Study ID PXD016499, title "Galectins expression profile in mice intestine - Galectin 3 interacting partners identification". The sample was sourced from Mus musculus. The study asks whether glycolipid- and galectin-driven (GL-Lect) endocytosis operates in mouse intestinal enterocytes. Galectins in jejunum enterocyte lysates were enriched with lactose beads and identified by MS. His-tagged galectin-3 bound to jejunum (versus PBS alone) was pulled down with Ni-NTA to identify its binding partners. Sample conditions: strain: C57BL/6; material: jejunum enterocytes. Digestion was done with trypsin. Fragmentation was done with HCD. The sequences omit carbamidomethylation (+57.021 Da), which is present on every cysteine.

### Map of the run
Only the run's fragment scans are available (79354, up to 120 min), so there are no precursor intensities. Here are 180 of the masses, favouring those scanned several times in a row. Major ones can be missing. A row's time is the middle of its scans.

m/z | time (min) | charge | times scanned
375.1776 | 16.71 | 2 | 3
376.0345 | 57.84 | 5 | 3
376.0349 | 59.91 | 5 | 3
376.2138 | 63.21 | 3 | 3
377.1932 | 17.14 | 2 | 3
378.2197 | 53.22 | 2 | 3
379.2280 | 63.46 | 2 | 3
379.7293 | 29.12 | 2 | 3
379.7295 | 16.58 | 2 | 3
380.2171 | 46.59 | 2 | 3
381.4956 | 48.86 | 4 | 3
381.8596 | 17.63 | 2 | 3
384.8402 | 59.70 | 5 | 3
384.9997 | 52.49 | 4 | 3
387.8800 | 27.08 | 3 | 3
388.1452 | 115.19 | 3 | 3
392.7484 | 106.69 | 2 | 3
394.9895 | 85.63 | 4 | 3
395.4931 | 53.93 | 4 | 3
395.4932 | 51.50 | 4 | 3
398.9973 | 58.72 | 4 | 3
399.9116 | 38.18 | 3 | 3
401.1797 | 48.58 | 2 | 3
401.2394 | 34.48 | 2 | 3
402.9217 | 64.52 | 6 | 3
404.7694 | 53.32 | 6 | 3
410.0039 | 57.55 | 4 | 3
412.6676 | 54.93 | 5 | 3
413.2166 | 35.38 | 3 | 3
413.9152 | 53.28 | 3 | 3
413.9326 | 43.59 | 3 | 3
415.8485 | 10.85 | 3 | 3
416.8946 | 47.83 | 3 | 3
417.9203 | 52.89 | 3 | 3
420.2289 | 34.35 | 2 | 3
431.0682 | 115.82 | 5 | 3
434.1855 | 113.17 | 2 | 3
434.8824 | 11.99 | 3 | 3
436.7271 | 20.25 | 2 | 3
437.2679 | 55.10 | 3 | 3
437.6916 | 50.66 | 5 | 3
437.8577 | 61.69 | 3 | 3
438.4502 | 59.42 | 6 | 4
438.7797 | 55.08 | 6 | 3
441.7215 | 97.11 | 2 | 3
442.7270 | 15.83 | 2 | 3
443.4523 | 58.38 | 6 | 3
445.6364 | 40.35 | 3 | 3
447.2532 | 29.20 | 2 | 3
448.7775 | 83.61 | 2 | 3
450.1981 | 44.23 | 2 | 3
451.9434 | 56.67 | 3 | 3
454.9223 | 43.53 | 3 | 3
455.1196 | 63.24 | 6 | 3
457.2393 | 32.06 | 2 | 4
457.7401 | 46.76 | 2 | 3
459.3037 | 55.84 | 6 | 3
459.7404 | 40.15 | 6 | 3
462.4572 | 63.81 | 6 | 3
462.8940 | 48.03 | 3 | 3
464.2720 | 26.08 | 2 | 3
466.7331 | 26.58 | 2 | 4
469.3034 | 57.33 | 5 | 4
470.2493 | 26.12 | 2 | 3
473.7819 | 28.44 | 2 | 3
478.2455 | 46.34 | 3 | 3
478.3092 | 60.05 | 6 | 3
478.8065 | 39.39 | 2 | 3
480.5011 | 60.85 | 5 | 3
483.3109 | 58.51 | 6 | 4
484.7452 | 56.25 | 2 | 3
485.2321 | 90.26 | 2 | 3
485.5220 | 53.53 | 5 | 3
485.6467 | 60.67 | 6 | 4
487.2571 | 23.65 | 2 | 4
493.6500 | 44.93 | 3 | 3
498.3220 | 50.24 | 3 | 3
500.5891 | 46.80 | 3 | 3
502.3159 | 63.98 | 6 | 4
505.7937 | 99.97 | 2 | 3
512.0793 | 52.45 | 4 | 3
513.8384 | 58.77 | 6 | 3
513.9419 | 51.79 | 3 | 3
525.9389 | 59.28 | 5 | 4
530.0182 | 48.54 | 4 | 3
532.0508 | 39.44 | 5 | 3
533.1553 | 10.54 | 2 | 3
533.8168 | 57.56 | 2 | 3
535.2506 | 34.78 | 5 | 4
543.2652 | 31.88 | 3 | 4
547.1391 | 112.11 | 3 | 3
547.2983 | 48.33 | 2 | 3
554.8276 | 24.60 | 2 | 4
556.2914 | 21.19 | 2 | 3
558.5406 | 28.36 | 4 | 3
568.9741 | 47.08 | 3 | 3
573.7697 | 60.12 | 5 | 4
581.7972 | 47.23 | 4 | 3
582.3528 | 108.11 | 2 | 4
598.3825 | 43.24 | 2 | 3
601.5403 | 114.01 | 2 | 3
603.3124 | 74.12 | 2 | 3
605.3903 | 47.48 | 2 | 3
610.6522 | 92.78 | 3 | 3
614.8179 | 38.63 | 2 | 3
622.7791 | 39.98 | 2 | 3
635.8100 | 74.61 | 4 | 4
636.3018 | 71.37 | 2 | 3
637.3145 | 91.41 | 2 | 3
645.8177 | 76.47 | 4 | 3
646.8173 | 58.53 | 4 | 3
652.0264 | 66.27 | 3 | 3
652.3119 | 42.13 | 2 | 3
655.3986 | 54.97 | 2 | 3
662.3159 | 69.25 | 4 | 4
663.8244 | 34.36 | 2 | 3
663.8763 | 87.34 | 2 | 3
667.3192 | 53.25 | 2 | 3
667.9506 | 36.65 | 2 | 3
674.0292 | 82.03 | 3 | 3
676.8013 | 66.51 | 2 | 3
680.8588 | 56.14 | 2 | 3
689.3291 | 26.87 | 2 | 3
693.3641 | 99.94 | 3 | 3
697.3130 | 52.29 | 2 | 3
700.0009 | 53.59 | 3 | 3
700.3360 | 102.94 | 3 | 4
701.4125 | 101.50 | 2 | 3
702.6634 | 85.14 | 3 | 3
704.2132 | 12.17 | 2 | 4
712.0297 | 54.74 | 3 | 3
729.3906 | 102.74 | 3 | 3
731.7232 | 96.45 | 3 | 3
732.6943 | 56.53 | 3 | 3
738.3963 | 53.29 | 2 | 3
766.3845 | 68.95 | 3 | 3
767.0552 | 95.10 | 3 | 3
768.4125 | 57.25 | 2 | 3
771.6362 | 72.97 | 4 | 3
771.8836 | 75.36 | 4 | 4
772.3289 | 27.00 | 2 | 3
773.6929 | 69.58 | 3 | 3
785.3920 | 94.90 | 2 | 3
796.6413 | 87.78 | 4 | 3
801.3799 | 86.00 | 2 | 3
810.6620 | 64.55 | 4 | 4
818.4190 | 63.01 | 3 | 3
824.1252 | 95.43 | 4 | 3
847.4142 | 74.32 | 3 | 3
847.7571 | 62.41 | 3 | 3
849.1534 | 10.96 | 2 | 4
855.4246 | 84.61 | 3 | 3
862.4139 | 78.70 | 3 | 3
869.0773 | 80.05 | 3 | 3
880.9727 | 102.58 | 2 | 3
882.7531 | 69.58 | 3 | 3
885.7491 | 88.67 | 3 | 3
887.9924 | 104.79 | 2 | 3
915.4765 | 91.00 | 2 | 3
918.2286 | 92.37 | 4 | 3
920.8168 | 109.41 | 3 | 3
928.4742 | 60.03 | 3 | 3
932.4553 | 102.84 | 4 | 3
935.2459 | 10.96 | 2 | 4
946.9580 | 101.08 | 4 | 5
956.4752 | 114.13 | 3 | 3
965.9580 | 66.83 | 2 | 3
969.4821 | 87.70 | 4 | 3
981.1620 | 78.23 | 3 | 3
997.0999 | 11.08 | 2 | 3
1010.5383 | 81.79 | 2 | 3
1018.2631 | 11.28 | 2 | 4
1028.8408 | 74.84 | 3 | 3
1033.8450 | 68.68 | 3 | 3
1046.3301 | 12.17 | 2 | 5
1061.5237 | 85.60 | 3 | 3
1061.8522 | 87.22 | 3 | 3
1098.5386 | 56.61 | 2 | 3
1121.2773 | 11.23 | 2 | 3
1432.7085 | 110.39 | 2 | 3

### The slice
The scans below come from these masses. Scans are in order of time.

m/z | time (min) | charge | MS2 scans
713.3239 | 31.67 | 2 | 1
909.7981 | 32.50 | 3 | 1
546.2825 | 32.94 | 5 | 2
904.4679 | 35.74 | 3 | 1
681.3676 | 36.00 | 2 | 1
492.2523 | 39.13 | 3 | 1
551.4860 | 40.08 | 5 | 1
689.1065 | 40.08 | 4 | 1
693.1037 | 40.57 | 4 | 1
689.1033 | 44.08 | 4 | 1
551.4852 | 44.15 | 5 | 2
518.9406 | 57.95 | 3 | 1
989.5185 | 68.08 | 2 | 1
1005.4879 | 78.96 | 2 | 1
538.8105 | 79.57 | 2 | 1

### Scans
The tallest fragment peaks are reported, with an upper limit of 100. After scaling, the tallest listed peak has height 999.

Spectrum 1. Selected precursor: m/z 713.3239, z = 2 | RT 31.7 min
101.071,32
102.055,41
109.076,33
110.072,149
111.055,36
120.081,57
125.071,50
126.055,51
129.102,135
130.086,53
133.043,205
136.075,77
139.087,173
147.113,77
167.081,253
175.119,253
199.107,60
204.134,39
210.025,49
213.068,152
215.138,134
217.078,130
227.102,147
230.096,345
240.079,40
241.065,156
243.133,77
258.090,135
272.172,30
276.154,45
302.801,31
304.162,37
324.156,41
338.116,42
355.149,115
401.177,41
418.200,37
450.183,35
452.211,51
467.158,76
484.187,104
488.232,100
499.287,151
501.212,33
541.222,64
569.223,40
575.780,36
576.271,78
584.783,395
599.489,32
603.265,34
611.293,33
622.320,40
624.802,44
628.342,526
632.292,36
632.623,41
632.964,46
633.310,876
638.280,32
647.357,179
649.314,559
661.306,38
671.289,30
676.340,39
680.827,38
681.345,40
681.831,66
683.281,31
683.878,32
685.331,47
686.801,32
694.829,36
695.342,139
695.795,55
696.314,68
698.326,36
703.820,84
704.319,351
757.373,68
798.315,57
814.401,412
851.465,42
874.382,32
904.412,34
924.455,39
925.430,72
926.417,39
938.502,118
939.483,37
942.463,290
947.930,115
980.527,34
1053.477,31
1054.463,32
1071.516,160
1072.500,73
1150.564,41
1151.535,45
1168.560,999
Rank 1: CPPEQGEPLNER, firm
Assignments:
mz,ion
175.119,y1
304.162,y2
418.200,y3
628.342,y5
814.401,y7
942.463,y8
1071.516,y9
1168.560,y10
584.783,y10++
633.310,y11++
258.090,b2
484.187,b4
798.315,b7
401.177,y3-NH3
924.455,y8-H2O
925.430,y8-NH3
1151.535,y10-NH3
575.780,y10-H2O++
576.271,y10-NH3++
624.802,y11-NH3++
240.079,b2-H2O
133.043,a1
230.096,a2
704.319,prec-H2O++
199.107,internal PE-CO
227.102,internal PE
324.156,internal PPE
452.211,internal PPEQ
541.222,internal PEQGE
638.280,internal PPEQGE
101.071,imm(Q)
102.055,imm(E)

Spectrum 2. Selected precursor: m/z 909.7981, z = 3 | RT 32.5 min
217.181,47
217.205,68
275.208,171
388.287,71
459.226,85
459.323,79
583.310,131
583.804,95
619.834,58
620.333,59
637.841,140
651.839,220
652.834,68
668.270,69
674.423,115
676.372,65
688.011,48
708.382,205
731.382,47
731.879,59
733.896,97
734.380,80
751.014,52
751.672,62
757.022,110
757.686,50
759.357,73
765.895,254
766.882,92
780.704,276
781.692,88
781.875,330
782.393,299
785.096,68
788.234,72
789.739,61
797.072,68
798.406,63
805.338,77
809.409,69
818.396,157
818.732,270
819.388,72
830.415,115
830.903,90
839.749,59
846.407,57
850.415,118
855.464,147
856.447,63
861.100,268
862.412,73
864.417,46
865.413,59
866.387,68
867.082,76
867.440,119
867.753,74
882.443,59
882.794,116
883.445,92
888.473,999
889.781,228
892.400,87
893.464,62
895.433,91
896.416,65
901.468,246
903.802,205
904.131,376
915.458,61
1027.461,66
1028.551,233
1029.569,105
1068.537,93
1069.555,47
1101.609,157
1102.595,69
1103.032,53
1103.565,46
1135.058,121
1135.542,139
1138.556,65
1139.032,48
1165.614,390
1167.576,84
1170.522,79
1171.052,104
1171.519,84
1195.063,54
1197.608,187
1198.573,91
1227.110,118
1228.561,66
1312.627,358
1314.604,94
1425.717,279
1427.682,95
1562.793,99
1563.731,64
Rank 1: TSNRPLM(+15.99)VIHHLDECPHSQALKK, firm
Assignments:
mz,ion
275.208,y2
388.287,y3
459.323,y4
674.423,y6
1197.608,y10
1312.627,y11
1425.717,y12
1562.793,y13
850.415,y14++
459.226,b4
915.458,b8
1028.551,b9
1165.614,b10
583.310,b10++
651.839,b11++
708.382,b12++
765.895,b13++
830.415,b14++
1227.110,b21++
798.406,b7-H2O
1101.609,b10-CH4SO
903.802,prec-H2O+++
904.131,prec-NH3+++

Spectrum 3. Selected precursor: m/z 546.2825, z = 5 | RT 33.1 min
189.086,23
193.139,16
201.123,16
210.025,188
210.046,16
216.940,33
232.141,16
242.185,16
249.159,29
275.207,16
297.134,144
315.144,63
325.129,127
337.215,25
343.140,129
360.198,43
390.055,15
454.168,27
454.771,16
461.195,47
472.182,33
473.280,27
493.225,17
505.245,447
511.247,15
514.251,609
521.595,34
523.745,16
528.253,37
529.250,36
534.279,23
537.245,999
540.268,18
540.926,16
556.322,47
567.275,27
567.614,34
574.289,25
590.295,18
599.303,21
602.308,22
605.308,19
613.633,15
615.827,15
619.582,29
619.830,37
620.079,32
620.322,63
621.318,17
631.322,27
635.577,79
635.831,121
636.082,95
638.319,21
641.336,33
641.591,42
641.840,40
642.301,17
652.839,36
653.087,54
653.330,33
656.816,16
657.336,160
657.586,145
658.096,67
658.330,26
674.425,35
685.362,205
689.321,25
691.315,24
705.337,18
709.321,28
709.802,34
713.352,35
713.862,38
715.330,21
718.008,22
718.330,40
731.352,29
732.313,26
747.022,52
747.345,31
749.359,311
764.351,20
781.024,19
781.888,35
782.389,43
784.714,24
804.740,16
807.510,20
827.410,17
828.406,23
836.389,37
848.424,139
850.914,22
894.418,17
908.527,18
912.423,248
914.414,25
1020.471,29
Rank 1: TSNRPLM(+15.99)VIHHLDECPHSQALKK, good
Assignments:
mz,ion
275.207,y2
908.527,y8
454.771,y8++
599.303,y10++
656.816,y11++
713.352,y12++
781.888,y13++
521.595,y13+++
567.275,y14+++
189.086,b2
590.295,y10-H2O++
567.614,y14+++ 13C
782.389,y13++ 13C

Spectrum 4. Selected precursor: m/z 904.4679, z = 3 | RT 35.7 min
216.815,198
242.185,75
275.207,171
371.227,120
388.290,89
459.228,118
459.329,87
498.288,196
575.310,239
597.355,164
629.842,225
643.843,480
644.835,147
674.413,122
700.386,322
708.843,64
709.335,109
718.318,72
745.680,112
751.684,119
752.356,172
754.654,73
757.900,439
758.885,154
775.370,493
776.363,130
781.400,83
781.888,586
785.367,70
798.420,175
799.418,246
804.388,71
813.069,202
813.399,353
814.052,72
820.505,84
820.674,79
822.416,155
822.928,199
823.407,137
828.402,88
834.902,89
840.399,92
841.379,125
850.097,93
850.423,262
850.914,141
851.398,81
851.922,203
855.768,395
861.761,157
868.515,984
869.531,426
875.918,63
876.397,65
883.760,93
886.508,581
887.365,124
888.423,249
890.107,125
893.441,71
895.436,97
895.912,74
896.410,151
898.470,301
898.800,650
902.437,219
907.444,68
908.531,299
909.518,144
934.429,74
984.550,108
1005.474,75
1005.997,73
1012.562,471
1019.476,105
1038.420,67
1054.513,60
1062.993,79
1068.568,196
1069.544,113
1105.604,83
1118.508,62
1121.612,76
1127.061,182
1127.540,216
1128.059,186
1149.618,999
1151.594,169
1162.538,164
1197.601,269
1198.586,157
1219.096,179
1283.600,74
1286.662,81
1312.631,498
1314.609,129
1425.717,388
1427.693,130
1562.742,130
Compared with scan 2, this peptide measures about 15.99 Da lighter. The peaks in common include scan 2's y2, y3, y4, y6, y10, y11, y12 and y14++. Shifted by that mass, divided by the ion's charge: that scan's b9 to 1012.562, b10 to 1149.618, b10++ to 575.310, b11++ to 643.843, b12++ to 700.386.
Rank 1: TSNRPLMVIHHLDECPHSQALKK, firm
Assignments:
mz,ion
275.207,y2
388.290,y3
459.329,y4
674.413,y6
908.531,y8
1068.568,y9
1197.601,y10
1312.631,y11
1425.717,y12
781.888,y13++
850.423,y14++
459.228,b4
1012.562,b9
1149.618,b10
575.310,b10++
1286.662,b11
643.843,b11++
700.386,b12++
757.900,b13++
822.416,b14++
902.437,b15++
1019.476,b17++
1062.993,b18++
1162.538,b20++
1219.096,b21++
1069.544,y18-H2O++
813.399,b14-H2O++
893.441,b15-H2O++
1118.508,b19-NH3++
898.470,prec-H2O+++
898.800,prec-NH3+++
242.185,internal LK
498.288,internal RPLM

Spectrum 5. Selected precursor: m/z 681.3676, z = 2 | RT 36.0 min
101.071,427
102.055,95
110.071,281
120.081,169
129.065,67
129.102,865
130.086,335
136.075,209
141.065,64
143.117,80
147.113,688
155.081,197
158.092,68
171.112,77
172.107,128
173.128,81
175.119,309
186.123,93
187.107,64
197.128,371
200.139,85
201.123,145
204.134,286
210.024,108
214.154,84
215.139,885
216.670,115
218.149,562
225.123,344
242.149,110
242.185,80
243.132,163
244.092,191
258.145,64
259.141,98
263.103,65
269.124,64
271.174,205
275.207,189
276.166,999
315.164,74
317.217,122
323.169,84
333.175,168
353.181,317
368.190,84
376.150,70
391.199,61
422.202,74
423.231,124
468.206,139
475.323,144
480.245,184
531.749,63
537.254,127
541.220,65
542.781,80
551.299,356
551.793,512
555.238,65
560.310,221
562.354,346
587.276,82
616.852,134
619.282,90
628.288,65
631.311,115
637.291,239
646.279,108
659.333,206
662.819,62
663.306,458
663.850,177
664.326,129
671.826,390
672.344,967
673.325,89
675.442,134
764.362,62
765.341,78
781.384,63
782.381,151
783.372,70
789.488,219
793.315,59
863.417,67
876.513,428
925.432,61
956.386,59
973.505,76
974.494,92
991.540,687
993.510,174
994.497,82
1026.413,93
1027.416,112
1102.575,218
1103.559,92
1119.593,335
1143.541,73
Rank 1: ELQDSNLSSLKK, firm
Assignments:
mz,ion
147.113,y1
275.207,y2
475.323,y4
562.354,y5
675.442,y6
789.488,y7
876.513,y8
991.540,y9
1119.593,y10
560.310,y10++
616.852,y11++
243.132,b2
129.102,y1-H2O
130.086,y1-NH3
1102.575,y10-NH3
551.299,y10-H2O++
551.793,y10-NH3++
225.123,b2-H2O
353.181,b3-H2O
468.206,b4-H2O
555.238,b5-H2O
102.055,a1
215.139,a2
315.164,internal SNL
101.071,imm(Q)

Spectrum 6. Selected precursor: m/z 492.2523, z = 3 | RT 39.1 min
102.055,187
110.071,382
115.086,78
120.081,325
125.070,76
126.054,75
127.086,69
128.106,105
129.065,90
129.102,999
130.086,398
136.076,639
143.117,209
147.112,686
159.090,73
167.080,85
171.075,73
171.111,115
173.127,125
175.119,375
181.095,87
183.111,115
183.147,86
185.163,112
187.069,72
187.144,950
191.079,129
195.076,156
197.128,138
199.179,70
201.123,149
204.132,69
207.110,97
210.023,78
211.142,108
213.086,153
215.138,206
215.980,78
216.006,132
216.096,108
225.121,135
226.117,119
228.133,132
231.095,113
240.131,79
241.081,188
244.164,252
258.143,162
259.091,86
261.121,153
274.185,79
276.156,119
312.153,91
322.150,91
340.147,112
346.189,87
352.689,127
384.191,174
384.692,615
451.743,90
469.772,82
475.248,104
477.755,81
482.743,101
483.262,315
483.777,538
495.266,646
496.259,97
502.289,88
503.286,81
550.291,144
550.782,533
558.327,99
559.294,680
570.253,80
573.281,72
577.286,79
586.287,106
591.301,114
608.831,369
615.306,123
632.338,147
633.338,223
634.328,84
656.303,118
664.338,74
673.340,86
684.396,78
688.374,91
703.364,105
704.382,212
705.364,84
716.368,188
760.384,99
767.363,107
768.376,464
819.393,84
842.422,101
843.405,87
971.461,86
Rank 1: EEVQSLREEVEK, firm
Assignments:
mz,ion
147.112,y1
276.156,y2
451.743,y7++
495.266,y8++
559.294,y9++
608.831,y10++
673.340,y11++
259.091,b2
842.422,b7
971.461,b8
129.102,y1-H2O
130.086,y1-NH3
258.143,y2-H2O
615.306,y5-H2O
550.291,y9-H2O++
550.782,y9-NH3++
664.338,y11-H2O++
241.081,b2-H2O
340.147,b3-H2O
591.301,b10-H2O++
656.303,b11-NH3++
102.055,a1
231.095,a2

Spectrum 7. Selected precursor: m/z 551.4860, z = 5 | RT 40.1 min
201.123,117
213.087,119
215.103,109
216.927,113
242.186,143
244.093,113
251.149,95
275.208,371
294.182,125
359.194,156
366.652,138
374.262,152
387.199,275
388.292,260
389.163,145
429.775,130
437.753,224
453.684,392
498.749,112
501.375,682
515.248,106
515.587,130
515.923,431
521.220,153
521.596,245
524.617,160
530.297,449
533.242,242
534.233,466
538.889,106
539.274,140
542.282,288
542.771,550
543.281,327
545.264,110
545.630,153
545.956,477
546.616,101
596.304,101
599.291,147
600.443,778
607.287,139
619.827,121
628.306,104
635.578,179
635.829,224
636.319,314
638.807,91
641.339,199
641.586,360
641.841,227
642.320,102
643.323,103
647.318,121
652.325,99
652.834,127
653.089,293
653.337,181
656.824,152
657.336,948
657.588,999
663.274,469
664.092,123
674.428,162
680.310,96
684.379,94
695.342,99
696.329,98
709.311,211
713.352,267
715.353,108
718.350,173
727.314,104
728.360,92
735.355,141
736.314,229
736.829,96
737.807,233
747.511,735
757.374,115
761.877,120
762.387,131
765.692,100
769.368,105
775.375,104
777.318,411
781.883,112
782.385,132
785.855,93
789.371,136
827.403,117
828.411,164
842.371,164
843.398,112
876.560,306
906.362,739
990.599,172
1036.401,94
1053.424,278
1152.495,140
Rank 1: none found

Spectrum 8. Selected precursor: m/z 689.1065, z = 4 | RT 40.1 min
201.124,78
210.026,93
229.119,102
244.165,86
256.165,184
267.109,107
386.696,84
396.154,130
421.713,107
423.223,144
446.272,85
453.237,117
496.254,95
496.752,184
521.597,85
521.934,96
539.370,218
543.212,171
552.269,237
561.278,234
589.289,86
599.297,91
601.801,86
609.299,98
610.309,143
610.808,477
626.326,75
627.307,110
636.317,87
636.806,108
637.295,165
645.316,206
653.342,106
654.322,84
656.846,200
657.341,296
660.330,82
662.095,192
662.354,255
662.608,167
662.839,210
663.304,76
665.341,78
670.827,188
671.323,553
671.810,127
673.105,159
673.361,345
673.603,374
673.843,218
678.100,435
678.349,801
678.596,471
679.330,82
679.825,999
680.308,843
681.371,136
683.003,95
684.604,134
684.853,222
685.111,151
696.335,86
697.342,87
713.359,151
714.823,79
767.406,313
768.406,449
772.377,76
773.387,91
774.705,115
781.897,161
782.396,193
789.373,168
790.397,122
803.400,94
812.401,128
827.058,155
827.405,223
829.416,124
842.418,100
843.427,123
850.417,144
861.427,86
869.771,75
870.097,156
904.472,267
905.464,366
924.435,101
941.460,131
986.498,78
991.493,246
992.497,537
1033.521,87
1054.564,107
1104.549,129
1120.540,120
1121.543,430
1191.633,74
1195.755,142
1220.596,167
Rank 1: none found

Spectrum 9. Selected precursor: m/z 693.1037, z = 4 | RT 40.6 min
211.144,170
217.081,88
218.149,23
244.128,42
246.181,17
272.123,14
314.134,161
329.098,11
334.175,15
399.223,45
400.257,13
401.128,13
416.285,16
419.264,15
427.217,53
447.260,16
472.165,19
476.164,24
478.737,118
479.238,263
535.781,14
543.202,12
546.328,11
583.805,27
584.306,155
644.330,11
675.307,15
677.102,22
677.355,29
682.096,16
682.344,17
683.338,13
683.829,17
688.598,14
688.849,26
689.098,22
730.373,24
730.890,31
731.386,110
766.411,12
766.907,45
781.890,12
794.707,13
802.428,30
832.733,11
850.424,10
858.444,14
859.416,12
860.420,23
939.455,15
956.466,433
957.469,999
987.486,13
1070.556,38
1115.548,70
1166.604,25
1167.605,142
Rank 1: unidentified

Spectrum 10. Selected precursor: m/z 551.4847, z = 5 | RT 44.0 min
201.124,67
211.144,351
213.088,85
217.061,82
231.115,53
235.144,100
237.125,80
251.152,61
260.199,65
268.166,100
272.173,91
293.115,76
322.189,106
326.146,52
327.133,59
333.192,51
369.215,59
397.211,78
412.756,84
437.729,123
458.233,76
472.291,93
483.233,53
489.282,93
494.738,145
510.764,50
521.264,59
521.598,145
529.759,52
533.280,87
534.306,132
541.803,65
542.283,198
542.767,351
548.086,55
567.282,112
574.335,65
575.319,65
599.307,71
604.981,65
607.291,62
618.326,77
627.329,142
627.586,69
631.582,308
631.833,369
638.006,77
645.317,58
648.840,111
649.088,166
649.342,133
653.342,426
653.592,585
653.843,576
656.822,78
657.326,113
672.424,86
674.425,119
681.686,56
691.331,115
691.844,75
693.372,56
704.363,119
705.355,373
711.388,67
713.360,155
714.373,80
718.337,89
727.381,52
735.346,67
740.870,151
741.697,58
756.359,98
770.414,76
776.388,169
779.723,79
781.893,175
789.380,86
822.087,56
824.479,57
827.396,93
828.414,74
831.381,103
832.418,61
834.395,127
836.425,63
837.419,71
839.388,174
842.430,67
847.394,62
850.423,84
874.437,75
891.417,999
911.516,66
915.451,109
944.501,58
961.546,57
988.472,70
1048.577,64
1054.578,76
Rank 1: (+42.01)-TSNRPLMVIHHLDECPHSQALKK, speculative
Assignments:
mz,ion
674.425,y6
599.307,y10++
656.822,y11++
713.360,y12++
781.893,y13++
521.598,y13+++
850.423,y14++
567.282,y14+++
604.981,y15+++
638.006,y16+++
681.686,y17+++
711.388,b6
842.430,b7
1054.578,b9
789.380,b20+++
704.363,y12-H2O++
213.088,b2-H2O
327.133,b3-H2O
483.233,b4-H2O
693.372,b6-H2O
548.086,prec-NH3^5
657.326,y11++ 13C

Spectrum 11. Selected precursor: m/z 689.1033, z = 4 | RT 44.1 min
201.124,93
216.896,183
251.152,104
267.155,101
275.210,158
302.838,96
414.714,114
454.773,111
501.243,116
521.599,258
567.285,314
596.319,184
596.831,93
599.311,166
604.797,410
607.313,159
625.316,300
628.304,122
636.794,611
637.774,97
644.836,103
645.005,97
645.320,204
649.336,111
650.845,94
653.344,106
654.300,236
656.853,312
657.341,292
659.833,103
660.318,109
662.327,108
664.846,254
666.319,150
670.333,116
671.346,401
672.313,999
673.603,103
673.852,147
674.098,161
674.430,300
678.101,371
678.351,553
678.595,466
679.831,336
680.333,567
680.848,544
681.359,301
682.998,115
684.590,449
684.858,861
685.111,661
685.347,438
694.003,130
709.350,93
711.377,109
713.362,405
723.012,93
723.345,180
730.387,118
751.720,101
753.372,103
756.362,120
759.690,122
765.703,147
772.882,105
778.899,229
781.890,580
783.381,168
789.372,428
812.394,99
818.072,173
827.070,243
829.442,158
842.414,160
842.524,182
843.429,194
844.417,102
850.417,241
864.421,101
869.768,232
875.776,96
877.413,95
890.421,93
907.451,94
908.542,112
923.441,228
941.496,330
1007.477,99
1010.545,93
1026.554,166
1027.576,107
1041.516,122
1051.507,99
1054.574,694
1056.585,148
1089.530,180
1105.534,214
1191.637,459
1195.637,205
Rank 1: (+42.01)-TSNRPLMVIHHLDECPHSQALKK, speculative
Assignments:
mz,ion
275.210,y2
674.430,y6
908.542,y8
454.773,y8++
599.311,y10++
713.362,y12++
781.890,y13++
521.599,y13+++
850.417,y14++
567.285,y14+++
751.720,y19+++
653.344,y22++++
501.243,b4
711.377,b6
842.414,b7
941.496,b8
1054.574,b9
1191.637,b10
596.319,b10++
664.846,b11++
778.899,b13++
843.429,b14++
923.441,b15++
694.003,b17+++
723.012,b18+++
765.703,b19+++
789.372,b20+++
827.070,b21+++
869.768,b22+++
772.882,y13-H2O++
684.590,prec-H2O++++
684.858,prec-NH3++++
685.111,prec-NH3++++ 13C
723.345,b18+++ 13C

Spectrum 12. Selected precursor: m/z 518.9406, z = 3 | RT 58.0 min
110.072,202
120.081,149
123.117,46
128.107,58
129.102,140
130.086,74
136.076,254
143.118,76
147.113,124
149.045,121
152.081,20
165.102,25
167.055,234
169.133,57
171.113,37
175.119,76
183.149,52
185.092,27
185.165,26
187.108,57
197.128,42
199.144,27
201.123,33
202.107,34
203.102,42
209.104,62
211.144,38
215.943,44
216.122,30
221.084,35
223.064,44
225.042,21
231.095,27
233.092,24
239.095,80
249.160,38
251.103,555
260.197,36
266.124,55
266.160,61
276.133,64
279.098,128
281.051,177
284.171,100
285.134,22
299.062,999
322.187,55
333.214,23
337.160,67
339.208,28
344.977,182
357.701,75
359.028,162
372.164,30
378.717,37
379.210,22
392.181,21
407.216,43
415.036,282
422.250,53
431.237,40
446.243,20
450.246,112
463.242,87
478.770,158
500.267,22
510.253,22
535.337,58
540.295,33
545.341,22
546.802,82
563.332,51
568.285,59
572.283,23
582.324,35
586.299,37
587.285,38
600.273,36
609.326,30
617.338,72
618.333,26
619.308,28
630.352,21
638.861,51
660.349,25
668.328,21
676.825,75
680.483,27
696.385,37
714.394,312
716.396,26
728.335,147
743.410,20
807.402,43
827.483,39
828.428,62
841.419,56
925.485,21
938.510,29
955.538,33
Rank 1: DYLAHQIPVSFHK, firm
Assignments:
mz,ion
147.113,y1
284.171,y2
431.237,y3
216.122,y3++
617.338,y5
714.394,y6
357.701,y6++
827.483,y7
955.538,y8
546.802,y9++
582.324,y10++
638.861,y11++
279.098,b2
392.181,b3
600.273,b5
728.335,b6
841.419,b7
129.102,y1-H2O
130.086,y1-NH3
266.160,y2-H2O
500.267,y4-H2O
696.385,y6-H2O
938.510,y8-NH3
630.352,y11-NH3++
251.103,a2
572.283,a5
322.187,internal LAH
337.160,internal AHQ
372.164,internal SFH
379.210,internal HQI
450.246,internal LAHQ
568.285,internal PVSFH
110.072,imm(H)
120.081,imm(F)
136.076,imm(Y)

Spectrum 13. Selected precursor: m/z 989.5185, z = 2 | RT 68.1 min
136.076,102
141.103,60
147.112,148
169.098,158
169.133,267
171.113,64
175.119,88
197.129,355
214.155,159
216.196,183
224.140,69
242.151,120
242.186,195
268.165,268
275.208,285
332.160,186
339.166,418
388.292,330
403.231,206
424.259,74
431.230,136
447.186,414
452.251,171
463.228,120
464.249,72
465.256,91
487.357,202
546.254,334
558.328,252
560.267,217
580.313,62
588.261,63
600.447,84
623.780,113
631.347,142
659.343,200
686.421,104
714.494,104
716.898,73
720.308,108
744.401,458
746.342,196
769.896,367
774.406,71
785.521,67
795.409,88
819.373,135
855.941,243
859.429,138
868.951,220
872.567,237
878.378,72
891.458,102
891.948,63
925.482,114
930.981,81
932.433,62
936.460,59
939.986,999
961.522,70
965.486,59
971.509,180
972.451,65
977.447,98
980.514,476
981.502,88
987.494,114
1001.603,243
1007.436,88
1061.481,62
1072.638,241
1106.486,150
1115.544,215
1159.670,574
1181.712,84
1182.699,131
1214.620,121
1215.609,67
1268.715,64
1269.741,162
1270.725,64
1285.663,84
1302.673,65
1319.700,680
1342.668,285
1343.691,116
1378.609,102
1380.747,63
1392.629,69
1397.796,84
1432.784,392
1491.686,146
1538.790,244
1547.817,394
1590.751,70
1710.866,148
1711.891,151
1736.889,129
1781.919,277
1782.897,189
Rank 1: VPAYDLCSAESANLVLKK, firm
Assignments:
mz,ion
147.112,y1
275.208,y2
388.292,y3
487.357,y4
600.447,y5
714.494,y6
785.521,y7
872.567,y8
1001.603,y9
1072.638,y10
1159.670,y11
1319.700,y12
1432.784,y13
716.898,y13++
1547.817,y14
774.406,y14++
1710.866,y15
855.941,y15++
1781.919,y16
891.458,y16++
939.986,y17++
197.129,b2
268.165,b3
431.230,b4
546.254,b5
659.343,b6
819.373,b7
977.447,b9
1106.486,b10
1378.609,b13
1491.686,b14
1590.751,b15
1302.673,y12-NH3
930.981,y17-H2O++
169.133,a2
403.231,a4
631.347,a6
980.514,prec-H2O++
141.103,internal PA-CO
169.098,internal PA
242.186,internal LK
332.160,internal PAY
447.186,internal PAYD
720.308,internal PAYDLC
136.076,imm(Y)

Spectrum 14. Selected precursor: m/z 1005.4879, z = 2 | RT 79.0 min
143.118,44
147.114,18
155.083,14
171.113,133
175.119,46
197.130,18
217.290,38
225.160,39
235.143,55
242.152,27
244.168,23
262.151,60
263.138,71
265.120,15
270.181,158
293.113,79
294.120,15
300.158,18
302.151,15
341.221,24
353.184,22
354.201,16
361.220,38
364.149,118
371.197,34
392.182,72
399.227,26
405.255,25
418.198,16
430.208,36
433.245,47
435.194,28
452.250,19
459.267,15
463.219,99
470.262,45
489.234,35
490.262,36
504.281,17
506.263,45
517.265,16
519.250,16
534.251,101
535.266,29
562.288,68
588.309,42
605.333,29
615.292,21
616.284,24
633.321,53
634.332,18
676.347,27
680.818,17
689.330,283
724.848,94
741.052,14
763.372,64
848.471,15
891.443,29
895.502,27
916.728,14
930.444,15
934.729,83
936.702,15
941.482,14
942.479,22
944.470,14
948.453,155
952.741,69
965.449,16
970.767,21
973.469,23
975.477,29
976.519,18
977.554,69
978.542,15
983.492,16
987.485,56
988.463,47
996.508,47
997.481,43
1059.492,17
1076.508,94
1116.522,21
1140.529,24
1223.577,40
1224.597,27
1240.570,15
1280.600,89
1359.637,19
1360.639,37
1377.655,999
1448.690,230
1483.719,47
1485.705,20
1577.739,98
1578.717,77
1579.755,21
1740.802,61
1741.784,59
Rank 1: AVVYEAPGFQGQSWEVSR, firm
Assignments:
mz,ion
175.119,y1
262.151,y2
361.220,y3
490.262,y4
676.347,y5
763.372,y6
948.453,y8
1076.508,y9
1223.577,y10
1280.600,y11
1377.655,y12
689.330,y12++
1448.690,y13
724.848,y13++
1577.739,y14
1740.802,y15
171.113,b2
270.181,b3
433.245,b4
562.288,b5
633.321,b6
930.444,y8-H2O
1059.492,y9-NH3
1359.637,y12-H2O
1360.639,y12-NH3
680.818,y12-NH3++
143.118,a2
155.083,internal PG
235.143,internal VY-CO
263.138,internal VY
265.120,internal YE-CO
293.113,internal YE
302.151,internal PGF
364.149,internal YEA
392.182,internal VYE
430.208,internal PGFQ
463.219,internal VYEA
615.292,internal PGFQGQ

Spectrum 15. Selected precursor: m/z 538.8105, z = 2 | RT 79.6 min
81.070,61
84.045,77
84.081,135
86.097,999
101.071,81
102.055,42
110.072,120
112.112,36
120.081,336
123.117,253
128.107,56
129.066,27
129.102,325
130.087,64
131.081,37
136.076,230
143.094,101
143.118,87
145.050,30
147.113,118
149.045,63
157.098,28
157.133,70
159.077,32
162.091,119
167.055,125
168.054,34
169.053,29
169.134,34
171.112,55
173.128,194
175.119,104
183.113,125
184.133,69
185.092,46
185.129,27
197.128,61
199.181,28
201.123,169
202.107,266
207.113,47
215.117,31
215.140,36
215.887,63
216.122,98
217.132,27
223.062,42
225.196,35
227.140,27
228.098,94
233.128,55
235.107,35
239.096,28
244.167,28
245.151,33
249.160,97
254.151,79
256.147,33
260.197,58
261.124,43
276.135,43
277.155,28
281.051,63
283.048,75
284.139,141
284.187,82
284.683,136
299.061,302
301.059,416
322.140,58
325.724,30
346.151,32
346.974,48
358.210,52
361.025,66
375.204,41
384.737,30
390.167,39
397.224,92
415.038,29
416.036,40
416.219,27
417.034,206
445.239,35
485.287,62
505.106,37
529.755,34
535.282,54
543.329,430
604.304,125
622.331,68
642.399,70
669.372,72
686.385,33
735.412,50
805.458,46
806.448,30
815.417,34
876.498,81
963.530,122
Rank 1: ISAYVPWIK, firm
Assignments:
mz,ion
147.113,y1
260.197,y2
543.329,y4
642.399,y5
805.458,y6
876.498,y7
963.530,y8
201.123,b2
129.102,y1-H2O
130.087,y1-NH3
183.113,b2-H2O
254.151,b3-H2O
173.128,a2
244.167,a3
322.140,internal SAY
397.224,internal PWI
84.081,imm(K-NH3)
86.097,imm(L/I)
136.076,imm(Y)

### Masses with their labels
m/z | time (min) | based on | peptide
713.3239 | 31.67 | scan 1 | CPPEQGEPLNER
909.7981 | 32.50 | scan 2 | TSNRPLM(+15.99)VIHHLDECPHSQALKK
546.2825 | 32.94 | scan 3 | TSNRPLM(+15.99)VIHHLDECPHSQALKK
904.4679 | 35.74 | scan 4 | TSNRPLMVIHHLDECPHSQALKK
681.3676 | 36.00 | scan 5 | ELQDSNLSSLKK
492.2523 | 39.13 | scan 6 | EEVQSLREEVEK
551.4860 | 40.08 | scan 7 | not assigned
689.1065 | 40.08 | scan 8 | not assigned
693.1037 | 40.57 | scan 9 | not assigned
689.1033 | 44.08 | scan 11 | (+42.01)-TSNRPLMVIHHLDECPHSQALKK (only a guess)
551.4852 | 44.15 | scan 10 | (+42.01)-TSNRPLMVIHHLDECPHSQALKK (only a guess)
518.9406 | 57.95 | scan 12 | DYLAHQIPVSFHK
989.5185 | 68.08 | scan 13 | VPAYDLCSAESANLVLKK
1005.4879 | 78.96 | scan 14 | AVVYEAPGFQGQSWEVSR
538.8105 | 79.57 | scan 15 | ISAYVPWIK